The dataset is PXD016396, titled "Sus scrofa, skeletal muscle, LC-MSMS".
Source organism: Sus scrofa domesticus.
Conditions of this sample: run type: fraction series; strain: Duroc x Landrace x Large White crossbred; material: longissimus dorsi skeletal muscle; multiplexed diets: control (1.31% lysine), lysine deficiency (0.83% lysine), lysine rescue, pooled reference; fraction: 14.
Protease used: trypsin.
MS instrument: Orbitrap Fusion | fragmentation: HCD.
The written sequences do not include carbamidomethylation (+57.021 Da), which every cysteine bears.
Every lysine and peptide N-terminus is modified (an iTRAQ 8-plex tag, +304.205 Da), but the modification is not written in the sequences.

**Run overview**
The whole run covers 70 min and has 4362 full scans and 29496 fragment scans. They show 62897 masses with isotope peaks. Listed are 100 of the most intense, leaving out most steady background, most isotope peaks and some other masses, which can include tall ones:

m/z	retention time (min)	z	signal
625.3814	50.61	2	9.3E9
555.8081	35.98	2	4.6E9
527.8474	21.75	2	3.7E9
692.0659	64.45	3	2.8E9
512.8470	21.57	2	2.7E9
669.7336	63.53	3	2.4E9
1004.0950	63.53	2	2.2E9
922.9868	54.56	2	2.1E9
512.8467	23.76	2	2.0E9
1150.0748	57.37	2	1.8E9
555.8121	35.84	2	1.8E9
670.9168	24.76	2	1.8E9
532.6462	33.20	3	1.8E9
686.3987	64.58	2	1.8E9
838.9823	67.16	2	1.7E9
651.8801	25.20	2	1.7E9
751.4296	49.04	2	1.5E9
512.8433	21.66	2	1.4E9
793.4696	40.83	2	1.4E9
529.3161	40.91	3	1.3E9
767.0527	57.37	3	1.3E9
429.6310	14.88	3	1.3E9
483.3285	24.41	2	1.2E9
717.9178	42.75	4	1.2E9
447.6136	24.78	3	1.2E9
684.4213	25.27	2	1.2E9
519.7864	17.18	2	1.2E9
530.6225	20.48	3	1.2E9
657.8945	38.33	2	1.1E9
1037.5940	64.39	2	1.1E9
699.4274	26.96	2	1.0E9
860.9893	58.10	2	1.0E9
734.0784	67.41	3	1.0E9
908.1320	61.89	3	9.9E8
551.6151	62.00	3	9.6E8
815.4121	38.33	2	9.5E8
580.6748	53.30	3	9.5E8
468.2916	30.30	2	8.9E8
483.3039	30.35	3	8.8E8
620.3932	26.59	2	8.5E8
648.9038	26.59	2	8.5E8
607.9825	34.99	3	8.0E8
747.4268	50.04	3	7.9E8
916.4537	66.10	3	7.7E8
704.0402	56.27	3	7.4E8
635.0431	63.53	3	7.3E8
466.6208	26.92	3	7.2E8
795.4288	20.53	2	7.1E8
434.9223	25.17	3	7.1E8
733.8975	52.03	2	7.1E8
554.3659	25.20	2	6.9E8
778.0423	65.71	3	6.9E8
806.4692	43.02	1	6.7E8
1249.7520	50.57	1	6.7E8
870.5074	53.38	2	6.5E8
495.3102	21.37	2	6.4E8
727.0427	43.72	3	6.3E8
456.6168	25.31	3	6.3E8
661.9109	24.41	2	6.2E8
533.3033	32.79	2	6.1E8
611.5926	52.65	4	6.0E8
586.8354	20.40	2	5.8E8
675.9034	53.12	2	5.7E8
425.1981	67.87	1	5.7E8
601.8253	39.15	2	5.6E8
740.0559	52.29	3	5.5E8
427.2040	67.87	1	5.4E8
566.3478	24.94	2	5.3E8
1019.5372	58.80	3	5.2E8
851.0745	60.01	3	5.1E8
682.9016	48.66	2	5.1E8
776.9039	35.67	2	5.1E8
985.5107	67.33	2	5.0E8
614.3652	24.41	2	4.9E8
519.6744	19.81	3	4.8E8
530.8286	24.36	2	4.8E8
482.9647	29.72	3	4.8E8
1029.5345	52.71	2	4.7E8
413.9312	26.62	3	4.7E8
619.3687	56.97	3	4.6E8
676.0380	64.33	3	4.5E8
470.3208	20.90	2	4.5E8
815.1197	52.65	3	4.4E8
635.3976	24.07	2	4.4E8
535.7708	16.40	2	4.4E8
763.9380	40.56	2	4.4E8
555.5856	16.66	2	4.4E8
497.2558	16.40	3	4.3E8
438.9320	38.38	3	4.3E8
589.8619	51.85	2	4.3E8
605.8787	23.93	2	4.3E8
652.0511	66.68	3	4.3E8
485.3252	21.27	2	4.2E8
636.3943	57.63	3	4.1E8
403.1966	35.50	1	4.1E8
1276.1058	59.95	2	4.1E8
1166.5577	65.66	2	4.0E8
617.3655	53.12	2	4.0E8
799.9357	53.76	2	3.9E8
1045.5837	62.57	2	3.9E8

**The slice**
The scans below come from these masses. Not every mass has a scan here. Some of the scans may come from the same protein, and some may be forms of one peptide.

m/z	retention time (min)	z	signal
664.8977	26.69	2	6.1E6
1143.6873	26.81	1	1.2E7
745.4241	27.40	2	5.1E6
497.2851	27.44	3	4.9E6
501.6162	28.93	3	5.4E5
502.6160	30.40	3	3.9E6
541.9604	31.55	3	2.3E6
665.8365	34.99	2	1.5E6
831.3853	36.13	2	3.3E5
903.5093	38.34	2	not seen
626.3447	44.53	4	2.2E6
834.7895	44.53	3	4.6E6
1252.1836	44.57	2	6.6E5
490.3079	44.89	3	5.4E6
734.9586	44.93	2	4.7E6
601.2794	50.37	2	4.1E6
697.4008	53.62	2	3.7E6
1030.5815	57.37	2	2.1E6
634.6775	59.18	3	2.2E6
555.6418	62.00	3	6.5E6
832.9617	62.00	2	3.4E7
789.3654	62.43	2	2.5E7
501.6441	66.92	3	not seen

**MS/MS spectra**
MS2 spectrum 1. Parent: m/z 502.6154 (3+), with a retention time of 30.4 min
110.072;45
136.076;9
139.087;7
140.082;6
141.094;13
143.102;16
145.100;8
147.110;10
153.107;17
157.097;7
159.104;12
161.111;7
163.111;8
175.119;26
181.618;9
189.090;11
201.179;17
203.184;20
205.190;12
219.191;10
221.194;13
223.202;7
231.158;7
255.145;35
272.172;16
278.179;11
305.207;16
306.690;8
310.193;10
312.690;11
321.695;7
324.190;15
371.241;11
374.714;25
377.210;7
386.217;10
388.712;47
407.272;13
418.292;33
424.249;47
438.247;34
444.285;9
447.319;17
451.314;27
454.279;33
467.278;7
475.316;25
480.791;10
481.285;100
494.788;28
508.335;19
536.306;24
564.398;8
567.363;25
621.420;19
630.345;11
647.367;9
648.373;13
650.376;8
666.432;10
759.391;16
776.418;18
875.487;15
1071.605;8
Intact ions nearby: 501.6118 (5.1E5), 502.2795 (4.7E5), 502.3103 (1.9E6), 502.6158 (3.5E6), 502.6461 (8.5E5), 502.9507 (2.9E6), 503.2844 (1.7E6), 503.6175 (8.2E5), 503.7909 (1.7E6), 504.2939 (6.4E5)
Leading candidate: RGEEVLM[Oxidation]VPR, high
Peak labels:
481.29	parent-CH4SO^3
388.71	b4^2
255.15	y2-NH3
438.25	b5^2
454.28	y4-CH4SO
494.79	b6^2
175.12	y1
567.36	y5-CH4SO
776.42	b4
759.39	b4-NH3
272.17	y2
875.49	b5
324.19	b3^2
630.35	b3-NH3
371.24	y3
666.43	y6-CH4SO
647.37	b3
1071.61	b7-CH4SO
231.16	b1^2

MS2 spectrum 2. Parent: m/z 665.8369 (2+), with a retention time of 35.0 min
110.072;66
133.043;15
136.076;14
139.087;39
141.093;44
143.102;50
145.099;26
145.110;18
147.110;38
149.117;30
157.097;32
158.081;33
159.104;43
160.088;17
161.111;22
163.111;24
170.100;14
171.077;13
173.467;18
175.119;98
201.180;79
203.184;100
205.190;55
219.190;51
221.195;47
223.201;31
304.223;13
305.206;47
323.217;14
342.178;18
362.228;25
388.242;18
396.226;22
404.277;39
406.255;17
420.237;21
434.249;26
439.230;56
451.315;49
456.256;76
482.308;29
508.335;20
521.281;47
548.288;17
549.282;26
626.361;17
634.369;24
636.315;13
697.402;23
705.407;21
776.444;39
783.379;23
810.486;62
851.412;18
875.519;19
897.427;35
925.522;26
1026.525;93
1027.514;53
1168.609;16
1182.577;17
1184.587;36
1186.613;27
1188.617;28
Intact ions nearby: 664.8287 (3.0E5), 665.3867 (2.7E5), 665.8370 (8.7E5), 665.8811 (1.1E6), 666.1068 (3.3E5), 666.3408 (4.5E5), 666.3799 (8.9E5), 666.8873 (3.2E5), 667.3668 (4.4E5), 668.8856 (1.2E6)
Leading candidate: ENFSCLTR, fairly high
Peak labels:
175.12	y1
897.43	y7
434.25	b1
549.28	y4
783.38	y6
406.26	a1
133.04	Imm-C(cam)
636.32	y5
Probable co-eluting peptide: TDLAAVPPSR (2+, m/z 665.88): y4 456.26, y6 626.36, b3 634.37, y7 697.40, b4 705.41, b5 776.44, y8 810.49, b6 875.52

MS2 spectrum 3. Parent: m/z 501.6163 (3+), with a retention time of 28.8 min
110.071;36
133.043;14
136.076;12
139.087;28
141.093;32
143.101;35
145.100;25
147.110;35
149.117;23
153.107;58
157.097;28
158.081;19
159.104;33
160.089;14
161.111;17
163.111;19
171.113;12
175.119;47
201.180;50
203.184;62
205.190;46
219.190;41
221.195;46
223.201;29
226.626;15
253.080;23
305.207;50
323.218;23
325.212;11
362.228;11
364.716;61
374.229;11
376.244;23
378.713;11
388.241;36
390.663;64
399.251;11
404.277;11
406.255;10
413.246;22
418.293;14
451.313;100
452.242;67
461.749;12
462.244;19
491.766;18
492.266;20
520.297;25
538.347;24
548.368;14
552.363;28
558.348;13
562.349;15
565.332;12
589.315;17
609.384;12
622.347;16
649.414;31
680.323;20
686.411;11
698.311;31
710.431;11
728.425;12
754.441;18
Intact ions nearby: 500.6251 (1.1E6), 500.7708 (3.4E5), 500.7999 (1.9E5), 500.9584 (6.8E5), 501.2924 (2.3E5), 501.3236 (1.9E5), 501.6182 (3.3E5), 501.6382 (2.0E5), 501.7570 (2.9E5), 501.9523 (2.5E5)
Leading candidate: TNCLTASK, fairly high
Peak labels:
451.31	y1
305.21	cleaved tag
520.30	b2
538.35	y2
492.27	y6^2
680.32	b3
133.04	Imm-C(cam)
609.38	y3
710.43	y4
406.26	b1

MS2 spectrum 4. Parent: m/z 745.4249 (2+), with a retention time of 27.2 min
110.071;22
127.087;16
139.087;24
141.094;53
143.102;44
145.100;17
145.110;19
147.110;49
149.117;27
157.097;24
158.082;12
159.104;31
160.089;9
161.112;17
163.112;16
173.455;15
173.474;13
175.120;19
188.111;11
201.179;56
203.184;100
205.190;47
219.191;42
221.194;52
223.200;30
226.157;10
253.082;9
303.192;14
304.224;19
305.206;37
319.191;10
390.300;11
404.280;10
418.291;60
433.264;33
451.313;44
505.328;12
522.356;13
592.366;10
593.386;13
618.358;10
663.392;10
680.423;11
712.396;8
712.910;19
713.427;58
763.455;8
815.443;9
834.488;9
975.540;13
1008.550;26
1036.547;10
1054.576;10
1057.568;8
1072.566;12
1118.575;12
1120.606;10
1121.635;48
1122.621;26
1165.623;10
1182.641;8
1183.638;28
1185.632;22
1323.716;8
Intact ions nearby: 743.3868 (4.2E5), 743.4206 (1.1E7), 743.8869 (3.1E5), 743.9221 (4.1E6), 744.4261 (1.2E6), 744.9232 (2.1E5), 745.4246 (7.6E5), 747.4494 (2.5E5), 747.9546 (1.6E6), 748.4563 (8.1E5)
Leading candidate: LSSAM[Oxidation]SAAK, fairly high
Peak labels:
418.29	b1
713.43	parent-CH4SO^2
451.31	y1
522.36	y2
593.39	y3
975.54	b8-CH4SO
1072.57	y8
505.33	b2
680.42	y4
390.30	a1
663.39	b4
592.37	b3
763.46	y5-CH4SO

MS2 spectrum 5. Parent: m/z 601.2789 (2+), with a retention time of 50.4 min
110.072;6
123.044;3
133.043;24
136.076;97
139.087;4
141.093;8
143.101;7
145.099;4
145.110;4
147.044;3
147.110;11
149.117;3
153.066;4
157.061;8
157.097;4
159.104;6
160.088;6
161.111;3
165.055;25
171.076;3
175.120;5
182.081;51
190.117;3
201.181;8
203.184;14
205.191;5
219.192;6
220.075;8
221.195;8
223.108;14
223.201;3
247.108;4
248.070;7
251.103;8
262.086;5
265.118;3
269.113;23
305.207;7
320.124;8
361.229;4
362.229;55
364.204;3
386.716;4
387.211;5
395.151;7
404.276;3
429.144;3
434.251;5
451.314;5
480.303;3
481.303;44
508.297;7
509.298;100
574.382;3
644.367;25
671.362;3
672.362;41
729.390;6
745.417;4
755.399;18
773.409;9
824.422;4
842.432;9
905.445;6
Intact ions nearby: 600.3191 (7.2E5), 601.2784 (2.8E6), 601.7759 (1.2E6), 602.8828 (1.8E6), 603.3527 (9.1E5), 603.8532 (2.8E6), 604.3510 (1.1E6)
Leading candidate: GFYTCSY, high
Peak labels:
509.30	b2
136.08	Imm-Y
362.23	b1
182.08	y1
481.30	a2
672.36	b3
644.37	a3
133.04	Imm-C(cam)
269.11	y2
755.40	b4-H2O
773.41	b4
220.08	int(CS-CO)
251.10	y2-H2O
248.07	int(CS)
262.09	int(TC)
247.11	int(YT-H2O)
745.42	a4
429.14	y3
265.12	int(YT)

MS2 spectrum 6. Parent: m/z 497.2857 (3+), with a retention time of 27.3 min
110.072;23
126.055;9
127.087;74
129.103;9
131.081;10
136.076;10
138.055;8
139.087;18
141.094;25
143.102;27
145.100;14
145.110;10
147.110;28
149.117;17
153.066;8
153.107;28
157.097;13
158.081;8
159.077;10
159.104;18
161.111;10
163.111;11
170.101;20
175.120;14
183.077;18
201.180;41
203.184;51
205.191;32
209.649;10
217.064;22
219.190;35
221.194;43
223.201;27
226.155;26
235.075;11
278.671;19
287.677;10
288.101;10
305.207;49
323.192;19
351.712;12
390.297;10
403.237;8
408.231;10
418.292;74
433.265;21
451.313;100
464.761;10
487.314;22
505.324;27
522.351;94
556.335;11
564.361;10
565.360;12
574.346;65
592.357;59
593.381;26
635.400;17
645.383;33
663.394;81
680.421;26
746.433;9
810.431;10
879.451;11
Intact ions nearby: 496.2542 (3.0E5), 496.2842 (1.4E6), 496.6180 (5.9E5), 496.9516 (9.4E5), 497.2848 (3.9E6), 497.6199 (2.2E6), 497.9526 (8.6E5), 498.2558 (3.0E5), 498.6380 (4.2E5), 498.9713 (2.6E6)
The same neutral mass as scan 4, in a different charge state and at about the same time. Shared peaks include scan 4's b1, b2, b3, b4, y1, y2, y3 and y4.
Leading candidate: LSSAM[Oxidation]SAAK, high
Peak labels:
451.31	y1
522.35	y2
663.39	b4
418.29	b1
574.35	b3-H2O
592.36	b3
645.38	b4-H2O
505.32	b2
680.42	y4
593.38	y3
217.06	int(M[Oxidation]S-H2O)
487.31	b2-H2O
635.40	a4
879.45	b6-H2O
235.08	int(M[Oxidation]S)
131.08	int(SA-CO)
810.43	b5
564.36	a3
159.08	int(SA)
390.30	a1
746.43	b5-CH4SO

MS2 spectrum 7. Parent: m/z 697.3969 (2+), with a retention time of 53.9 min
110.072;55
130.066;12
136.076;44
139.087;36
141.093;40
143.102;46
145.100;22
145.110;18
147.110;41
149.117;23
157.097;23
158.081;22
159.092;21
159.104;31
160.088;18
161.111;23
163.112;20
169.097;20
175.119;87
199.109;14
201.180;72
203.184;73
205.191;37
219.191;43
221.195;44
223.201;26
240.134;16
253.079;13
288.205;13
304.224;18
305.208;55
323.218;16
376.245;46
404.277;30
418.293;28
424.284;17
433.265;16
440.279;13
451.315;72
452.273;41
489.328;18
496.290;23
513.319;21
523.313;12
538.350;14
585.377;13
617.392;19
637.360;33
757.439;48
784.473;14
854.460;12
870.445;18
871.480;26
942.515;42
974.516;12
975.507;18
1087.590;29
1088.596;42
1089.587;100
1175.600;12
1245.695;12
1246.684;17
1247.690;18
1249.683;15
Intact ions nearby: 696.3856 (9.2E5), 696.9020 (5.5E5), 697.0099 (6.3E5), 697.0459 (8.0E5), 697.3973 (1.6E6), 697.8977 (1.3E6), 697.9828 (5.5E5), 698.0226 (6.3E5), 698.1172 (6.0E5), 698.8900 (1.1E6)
Leading candidate: FANPFPAAVR, high
Peak labels:
175.12	y1
757.44	y7
942.52	y9
452.27	b1
637.36	b3
871.48	y8
496.29	y5-NH3
513.32	y5
424.28	a1
854.46	y8-NH3
523.31	b2

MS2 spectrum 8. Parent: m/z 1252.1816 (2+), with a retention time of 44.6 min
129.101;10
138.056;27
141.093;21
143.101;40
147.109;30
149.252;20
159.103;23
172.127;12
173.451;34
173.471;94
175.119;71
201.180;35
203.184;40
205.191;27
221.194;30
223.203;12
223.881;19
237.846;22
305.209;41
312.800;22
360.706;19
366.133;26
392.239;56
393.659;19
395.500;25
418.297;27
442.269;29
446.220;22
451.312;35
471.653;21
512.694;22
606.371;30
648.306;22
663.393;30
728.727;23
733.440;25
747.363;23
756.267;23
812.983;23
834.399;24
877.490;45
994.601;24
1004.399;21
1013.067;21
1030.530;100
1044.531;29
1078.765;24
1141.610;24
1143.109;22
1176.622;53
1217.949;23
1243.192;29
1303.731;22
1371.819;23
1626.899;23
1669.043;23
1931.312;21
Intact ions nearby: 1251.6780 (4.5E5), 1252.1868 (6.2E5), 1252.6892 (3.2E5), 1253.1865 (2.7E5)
Leading candidate: SLTGVDYKPVSVTGAEDR at M+1, high
Peak labels:
1030.53	y10
175.12	y1
392.24	b1
877.49	b6
606.37	b3
663.39	b4
1243.19	parent-NH3^2
834.40	y8
747.36	y7
648.31	y6

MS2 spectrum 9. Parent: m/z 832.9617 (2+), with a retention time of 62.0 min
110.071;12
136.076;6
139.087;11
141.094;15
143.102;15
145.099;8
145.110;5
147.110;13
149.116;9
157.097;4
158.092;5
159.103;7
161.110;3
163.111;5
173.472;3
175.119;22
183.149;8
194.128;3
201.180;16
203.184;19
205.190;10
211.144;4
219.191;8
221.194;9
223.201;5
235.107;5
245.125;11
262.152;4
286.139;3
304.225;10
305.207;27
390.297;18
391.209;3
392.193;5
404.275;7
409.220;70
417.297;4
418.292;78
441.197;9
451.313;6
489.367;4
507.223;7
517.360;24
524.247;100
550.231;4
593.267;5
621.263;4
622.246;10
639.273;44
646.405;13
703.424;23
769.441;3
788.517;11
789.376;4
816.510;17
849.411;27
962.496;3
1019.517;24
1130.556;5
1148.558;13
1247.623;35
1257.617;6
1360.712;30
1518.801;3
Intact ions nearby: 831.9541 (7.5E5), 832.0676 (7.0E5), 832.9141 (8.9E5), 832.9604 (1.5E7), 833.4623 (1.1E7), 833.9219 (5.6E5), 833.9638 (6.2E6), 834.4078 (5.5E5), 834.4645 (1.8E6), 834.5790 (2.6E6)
Leading candidate: IVEGLPIN[Deamidated]DFSR, high
Peak labels:
524.25	y4
418.29	b1
409.22	y3
639.27	y5
1247.62	y11
849.41	y7
1019.52	y9
517.36	b2
703.42	b4
175.12	y1
390.30	a1
816.51	b5
1148.56	y10
646.41	b3
245.13	y2-NH3
788.52	a5
622.25	y5-NH3
441.20	int(PIN[Deamidated]D)
183.15	int(LP-CO)
507.22	y4-NH3
158.09	y1-NH3
392.19	y3-NH3
235.11	int(FS)
1130.56	y10-H2O
621.26	y5-H2O
262.15	y2
489.37	a2
211.14	int(LP)
391.21	y3-H2O
962.50	y8
286.14	int(VEG)

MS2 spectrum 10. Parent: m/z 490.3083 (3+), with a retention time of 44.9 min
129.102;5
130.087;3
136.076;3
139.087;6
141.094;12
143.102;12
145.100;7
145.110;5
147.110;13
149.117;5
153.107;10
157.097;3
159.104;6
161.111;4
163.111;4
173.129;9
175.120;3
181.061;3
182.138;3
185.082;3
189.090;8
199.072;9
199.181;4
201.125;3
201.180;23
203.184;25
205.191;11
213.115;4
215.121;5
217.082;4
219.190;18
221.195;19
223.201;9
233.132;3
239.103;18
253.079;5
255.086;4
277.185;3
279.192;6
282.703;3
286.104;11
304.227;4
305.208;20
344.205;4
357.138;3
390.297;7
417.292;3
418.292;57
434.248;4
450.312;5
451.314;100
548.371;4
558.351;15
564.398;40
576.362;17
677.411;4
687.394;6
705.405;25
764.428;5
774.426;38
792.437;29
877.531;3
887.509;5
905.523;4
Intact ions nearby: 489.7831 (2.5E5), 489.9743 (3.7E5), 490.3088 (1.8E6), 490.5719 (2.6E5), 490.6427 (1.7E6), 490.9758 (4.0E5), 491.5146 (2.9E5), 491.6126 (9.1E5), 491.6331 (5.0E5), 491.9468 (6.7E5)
Leading candidate: LASESLIK, high
Peak labels:
451.31	y1
418.29	b1
564.40	y2
774.43	b5-H2O
792.44	b5
705.41	b4
576.36	b3
558.35	b3-H2O
199.07	int(SE-H2O)
390.30	a1
687.39	b4-H2O
887.51	b6-H2O
677.41	a4
905.52	b6
217.08	int(SE)
548.37	a3
282.70	y2^2

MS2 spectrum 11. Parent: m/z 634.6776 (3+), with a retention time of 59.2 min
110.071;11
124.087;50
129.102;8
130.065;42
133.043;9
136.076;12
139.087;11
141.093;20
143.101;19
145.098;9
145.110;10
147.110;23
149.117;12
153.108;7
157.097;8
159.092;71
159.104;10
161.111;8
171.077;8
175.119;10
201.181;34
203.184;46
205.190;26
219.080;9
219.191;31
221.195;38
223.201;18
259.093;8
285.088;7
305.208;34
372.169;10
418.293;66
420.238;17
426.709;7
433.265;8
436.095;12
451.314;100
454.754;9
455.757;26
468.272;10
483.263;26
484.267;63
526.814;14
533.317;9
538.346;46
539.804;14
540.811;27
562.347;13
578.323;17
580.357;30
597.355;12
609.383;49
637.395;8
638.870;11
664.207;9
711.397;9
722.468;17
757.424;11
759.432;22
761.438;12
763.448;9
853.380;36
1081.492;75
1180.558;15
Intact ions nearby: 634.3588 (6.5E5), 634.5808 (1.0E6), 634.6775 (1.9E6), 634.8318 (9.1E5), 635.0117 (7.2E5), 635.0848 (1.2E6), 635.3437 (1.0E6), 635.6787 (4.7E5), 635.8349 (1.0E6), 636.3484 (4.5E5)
Leading candidate: ICCDLDVLASK, high
Peak labels:
451.31	y1
1081.49	b6
418.29	b1
609.38	y3
538.35	y2
853.38	b4
722.47	y4
578.32	b2
1180.56	b7
436.10	int(CCD)
133.04	Imm-C(cam)

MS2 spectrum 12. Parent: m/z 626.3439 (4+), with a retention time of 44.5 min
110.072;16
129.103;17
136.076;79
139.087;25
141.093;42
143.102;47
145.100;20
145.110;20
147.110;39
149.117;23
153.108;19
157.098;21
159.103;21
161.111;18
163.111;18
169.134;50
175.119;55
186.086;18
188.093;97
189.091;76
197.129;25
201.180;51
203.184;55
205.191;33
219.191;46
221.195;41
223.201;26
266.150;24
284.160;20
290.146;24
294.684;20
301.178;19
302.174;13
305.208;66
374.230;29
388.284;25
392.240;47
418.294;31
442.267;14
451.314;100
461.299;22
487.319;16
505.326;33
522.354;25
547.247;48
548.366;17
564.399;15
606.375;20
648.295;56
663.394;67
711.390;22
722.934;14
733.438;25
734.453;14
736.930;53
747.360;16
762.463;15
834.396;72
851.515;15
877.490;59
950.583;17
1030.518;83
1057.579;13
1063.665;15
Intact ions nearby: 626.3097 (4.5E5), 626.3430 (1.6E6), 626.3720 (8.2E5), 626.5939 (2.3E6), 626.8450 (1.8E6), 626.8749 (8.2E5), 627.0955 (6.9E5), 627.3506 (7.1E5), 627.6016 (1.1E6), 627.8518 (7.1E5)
Leading candidate: SLTGVDYKPVSVTGAEDR, high
Peak labels:
1030.52	y10
136.08	Imm-Y
834.40	y8
663.39	b4
877.49	b6
648.30	y6
175.12	y1
736.93	b8^2
547.25	y5
392.24	b1
505.33	b2
266.15	int(PVS-H2O)
290.15	y2
284.16	int(PVS)
606.38	b3
487.32	b2-H2O
747.36	y7
762.46	b5

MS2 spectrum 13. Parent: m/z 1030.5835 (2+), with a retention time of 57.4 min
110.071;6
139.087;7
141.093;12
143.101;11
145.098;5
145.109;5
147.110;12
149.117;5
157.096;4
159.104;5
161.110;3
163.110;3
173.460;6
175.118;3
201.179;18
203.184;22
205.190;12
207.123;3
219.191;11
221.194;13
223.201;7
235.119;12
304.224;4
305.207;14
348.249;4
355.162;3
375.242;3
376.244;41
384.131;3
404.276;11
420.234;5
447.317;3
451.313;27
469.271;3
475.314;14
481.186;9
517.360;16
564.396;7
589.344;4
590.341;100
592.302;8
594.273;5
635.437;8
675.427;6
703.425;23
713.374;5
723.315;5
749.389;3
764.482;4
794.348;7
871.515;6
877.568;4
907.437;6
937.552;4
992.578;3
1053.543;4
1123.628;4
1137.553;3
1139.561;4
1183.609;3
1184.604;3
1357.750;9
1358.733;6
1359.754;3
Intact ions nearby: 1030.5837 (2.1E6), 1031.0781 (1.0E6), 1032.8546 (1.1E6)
Leading candidate: AVDIPHMDIEALK, high
Peak labels:
590.34	b3
376.24	b1
451.31	y1
703.43	b4
475.31	b2
235.12	int(PH)
1357.75	y9
481.19	int(PHMD)
592.30	b8^2
635.44	y3
564.40	y2
675.43	a4
110.07	Imm-H
713.37	b10^2
877.57	y5
1123.63	y7
764.48	y4
937.55	b6
348.25	a1
469.27	b6^2
992.58	y6
384.13	int(HMD)
1184.60	b8+i
1183.61	b8
207.12	int(PH-CO)
447.32	a2

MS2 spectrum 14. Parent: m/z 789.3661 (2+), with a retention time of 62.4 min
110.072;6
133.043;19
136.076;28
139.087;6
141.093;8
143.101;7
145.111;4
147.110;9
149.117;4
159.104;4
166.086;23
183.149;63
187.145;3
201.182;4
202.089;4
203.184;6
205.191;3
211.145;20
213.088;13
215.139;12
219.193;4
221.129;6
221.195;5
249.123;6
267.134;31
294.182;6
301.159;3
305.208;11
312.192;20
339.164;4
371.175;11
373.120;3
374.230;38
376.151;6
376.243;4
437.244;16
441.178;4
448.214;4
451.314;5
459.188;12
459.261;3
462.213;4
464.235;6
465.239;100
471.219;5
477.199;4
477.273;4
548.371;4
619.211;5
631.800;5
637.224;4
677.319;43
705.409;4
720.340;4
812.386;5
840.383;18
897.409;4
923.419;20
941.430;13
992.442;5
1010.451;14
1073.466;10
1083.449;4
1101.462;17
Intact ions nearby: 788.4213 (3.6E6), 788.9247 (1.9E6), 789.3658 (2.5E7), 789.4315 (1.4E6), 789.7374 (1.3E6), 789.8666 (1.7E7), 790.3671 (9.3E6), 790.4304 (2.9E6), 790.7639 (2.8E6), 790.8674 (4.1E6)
Leading candidate: CPDYTCPITF, high
Peak labels:
465.24	b1
183.15	int(PI-CO)
677.32	b3
267.13	y2
136.08	Imm-Y
166.09	y1
312.19	int(PIT)
923.42	b5-H2O
211.15	int(PI)
133.04	Imm-C(cam)
840.38	b4
1101.46	b6
437.24	a1
213.09	int(PD)
941.43	b5
215.14	int(IT)
371.18	int(CPI)
1073.47	a6
249.12	y2-H2O
294.18	int(PIT-H2O)
376.15	int(PDY)
812.39	a4
720.34	y6-H2O
477.27	y4
1083.45	b6-H2O
477.20	int(PDYT)
637.22	int(PDYTC)
459.26	y4-H2O
187.15	int(IT-CO)

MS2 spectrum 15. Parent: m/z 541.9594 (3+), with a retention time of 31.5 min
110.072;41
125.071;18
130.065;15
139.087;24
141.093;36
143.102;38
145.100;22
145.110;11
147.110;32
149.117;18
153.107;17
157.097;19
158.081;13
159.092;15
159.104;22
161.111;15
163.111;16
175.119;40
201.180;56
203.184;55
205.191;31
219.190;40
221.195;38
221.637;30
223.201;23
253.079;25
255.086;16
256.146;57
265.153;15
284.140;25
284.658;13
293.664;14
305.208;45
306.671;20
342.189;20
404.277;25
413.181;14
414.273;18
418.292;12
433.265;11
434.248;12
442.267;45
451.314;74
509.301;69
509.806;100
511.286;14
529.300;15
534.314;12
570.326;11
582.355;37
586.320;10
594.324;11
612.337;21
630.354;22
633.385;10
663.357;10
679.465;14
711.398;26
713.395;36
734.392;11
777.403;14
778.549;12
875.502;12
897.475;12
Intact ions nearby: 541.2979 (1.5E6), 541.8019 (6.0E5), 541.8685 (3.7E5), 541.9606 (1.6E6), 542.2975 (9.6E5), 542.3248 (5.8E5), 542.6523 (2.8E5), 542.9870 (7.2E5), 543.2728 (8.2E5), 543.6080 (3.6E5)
Leading candidate: HSTPWEMK, high
Peak labels:
451.31	y1
256.15	b2-H2O^2
442.27	b1
305.21	cleaved tag
110.07	Imm-H
582.36	y2
221.64	b1^2
711.40	y3
630.35	b3
612.34	b3-H2O
306.67	b3-H2O^2
414.27	a1
159.09	Imm-W
265.15	b2^2
529.30	b2
413.18	int(PWE)
511.29	b2-H2O
897.48	y4

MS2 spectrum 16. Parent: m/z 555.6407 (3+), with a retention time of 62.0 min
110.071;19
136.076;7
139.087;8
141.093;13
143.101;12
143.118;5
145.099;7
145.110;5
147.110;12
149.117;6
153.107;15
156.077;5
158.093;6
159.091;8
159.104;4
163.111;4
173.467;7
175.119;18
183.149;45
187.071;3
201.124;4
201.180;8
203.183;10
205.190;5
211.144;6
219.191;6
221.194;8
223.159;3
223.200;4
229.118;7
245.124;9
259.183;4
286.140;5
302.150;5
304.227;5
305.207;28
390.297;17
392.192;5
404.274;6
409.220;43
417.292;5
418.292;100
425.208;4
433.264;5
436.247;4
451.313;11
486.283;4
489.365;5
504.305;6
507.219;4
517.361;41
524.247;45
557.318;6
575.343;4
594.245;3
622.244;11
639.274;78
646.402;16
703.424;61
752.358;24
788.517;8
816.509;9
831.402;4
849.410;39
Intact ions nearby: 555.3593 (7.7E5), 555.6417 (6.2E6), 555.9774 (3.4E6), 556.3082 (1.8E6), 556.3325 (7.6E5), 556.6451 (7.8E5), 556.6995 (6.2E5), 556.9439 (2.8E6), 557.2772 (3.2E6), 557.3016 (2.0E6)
The same neutral mass as scan 9, in a different charge state and at about the same time. The peaks in common include that scan's b3, b4, b5, y1, y3, y4, y5 and y7.
Leading candidate: IVEGLPIN[Deamidated]DFSR, high
Peak labels:
418.29	b1
639.27	y5
703.42	b4
524.25	y4
183.15	int(LP-CO)
409.22	y3
517.36	b2
849.41	y7
752.36	y6
175.12	y1
646.40	b3
622.24	y5-NH3
245.12	y2-NH3
816.51	b5
788.52	a5
229.12	int(VE)
211.14	int(LP)
158.09	y1-NH3
286.14	int(VEG)
392.19	y3-NH3
489.37	a2
831.40	y7-H2O
425.21	y7^2
201.12	int(VE-CO)
507.22	y4-NH3
187.07	int(EG)

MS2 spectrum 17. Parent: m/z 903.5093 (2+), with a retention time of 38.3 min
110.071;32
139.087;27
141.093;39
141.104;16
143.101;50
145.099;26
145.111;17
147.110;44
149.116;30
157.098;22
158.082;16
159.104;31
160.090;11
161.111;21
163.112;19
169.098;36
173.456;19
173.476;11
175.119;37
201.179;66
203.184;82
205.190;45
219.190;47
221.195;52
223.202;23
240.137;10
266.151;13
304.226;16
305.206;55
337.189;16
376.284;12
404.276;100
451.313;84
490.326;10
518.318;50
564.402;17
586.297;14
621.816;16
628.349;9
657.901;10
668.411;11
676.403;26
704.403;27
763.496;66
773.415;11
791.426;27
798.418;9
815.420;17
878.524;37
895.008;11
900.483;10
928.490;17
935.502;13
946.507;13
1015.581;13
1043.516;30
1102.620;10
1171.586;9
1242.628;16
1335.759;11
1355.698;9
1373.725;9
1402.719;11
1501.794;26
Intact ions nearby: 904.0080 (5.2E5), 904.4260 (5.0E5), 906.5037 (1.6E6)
Leading candidate: none found

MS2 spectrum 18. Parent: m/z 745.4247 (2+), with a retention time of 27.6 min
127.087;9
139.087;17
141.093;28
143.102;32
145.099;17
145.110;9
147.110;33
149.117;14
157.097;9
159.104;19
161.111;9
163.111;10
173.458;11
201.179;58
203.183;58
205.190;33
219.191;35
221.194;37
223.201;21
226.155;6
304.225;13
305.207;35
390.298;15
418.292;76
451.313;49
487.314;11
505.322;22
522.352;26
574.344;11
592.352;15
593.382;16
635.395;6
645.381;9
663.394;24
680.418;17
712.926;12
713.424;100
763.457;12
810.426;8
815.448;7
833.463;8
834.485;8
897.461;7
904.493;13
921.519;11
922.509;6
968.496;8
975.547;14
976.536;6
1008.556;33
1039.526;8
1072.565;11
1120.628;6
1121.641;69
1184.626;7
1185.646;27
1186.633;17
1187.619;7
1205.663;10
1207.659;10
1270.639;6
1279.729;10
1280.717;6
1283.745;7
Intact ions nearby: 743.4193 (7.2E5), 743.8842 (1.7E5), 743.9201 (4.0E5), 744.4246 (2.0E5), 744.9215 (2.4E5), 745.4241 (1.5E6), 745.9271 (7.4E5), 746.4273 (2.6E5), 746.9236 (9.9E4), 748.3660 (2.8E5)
Same precursor as scan 4 and at about the same time. Shared peaks include that scan's b2, b3, b4, y1, y2, y3, y4 and y8.
Leading candidate: LSSAM[Oxidation]SAAK, high
Peak labels:
713.42	parent-CH4SO^2
418.29	b1
451.31	y1
1008.56	y8-CH4SO
522.35	y2
663.39	b4
505.32	b2
680.42	y4
593.38	y3
390.30	a1
592.35	b3
904.49	b7-CH4SO
763.46	y5-CH4SO
487.31	b2-H2O
1072.57	y8
574.34	b3-H2O
921.52	y7-CH4SO
645.38	b4-H2O
833.46	b6-CH4SO
1039.53	b8
968.50	b7
810.43	b5
897.46	b6
635.40	a4

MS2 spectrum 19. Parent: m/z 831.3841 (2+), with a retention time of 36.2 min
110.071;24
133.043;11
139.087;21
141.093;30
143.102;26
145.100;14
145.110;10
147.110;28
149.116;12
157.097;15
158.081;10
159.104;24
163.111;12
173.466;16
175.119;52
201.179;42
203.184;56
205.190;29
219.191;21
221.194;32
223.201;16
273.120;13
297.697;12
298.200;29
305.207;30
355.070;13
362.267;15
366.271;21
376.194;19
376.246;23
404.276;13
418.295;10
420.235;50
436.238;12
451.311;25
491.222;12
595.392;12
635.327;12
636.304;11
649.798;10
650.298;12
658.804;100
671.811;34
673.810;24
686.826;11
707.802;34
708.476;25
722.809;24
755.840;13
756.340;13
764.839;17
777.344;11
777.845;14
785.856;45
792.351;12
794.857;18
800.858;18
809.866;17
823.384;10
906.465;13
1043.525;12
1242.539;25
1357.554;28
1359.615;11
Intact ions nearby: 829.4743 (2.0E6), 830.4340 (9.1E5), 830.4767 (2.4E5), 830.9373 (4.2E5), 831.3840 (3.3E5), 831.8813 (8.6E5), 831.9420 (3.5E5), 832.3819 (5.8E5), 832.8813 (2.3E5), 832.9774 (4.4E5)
Leading candidate: DTNFGTNCICR, fairly high
Peak labels:
175.12	y1
420.24	b1
1242.54	y10
635.33	b3
133.04	Imm-C(cam)

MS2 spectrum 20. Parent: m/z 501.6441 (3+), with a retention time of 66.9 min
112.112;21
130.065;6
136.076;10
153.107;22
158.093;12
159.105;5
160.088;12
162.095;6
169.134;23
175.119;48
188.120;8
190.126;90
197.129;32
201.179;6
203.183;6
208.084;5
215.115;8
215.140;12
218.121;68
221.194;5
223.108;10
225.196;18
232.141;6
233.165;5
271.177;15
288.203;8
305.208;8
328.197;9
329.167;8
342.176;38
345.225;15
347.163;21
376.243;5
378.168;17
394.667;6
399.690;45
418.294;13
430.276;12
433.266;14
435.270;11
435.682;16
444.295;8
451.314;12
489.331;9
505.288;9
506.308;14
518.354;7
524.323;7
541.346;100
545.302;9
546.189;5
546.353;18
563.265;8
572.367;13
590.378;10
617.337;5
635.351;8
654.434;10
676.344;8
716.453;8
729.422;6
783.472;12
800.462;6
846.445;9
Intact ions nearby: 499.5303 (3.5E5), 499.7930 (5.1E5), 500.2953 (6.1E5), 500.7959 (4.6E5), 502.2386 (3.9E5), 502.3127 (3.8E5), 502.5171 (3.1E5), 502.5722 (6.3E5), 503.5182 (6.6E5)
Leading candidate: LATLAALDALAR, fairly high
Peak labels:
175.12	y1
418.29	b1
572.37	b3-H2O
430.28	y4
158.09	y1-NH3
590.38	b3
545.30	y5
489.33	b2
729.42	y7
800.46	y8

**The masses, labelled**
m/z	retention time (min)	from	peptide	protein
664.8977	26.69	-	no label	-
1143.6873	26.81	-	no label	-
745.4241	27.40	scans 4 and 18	LSSAM[Oxidation]SAAK	MDH1
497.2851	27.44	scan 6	LSSAM[Oxidation]SAAK	MDH1
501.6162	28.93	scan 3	TNCLTASK	MDH1
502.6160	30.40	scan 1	RGEEVLM[Oxidation]VPR	Alpha-1-B glycoprotein (A0A8D1N1G2)
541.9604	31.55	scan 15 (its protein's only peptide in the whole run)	HSTPWEMK	MT-ATP8 (rests on one peptide)
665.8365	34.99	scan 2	ENFSCLTR	MDH1
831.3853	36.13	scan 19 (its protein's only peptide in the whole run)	DTNFGTNCICR	BUD31 (rests on one peptide)
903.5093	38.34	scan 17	no label	-
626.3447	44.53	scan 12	SLTGVDYKPVSVTGAEDR	EPRS1
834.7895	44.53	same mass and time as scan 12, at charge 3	SLTGVDYKPVSVTGAEDR	EPRS1
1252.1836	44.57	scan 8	SLTGVDYKPVSVTGAEDR at M+1	EPRS1
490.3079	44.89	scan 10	LASESLIK	RPL10A
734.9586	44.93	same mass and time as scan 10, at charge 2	LASESLIK	RPL10A
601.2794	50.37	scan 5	GFYTCSY	Alpha-1-B glycoprotein (A0A8D1N1G2)
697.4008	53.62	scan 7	FANPFPAAVR	PCCB
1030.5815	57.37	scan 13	AVDIPHMDIEALK	RPL10A
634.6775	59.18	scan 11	ICCDLDVLASK	PCCB
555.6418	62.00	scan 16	IVEGLPIN[Deamidated]DFSR	MDH1
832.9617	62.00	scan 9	IVEGLPIN[Deamidated]DFSR	MDH1
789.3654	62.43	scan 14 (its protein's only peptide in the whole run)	CPDYTCPITF	Collagen alpha-1(VI) chain (A0A480QX91) (rests on one peptide)
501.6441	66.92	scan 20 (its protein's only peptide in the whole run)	LATLAALDALAR	CAND2 (rests on one peptide)

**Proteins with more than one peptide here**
- Scans 1 and 5: 2 peptides of Alpha-1-B glycoprotein (A0A8D1N1G2). These scans cover residues 259-268 and 289-295 of its 511 residues.
- Scans 2, 3, 4, 6, 9, 16 and 18: 4 peptides of Malate dehydrogenase, cytoplasmic (MDH1, P11708). These scans cover residues 135-142, 150-157, 240-248 and 299-310 of its 334 residues.
- Scans 7 and 11: 2 peptides of Propionyl-CoA carboxylase beta chain, mitochondrial (PCCB, P79384). These scans cover residues 490-499 and 515-525 of its 539 residues.
- Scans 10 and 13: 2 peptides of Large ribosomal subunit protein uL1 (RPL10A, P53027). These scans cover residues 79-91 and 111-118 of its 165 residues.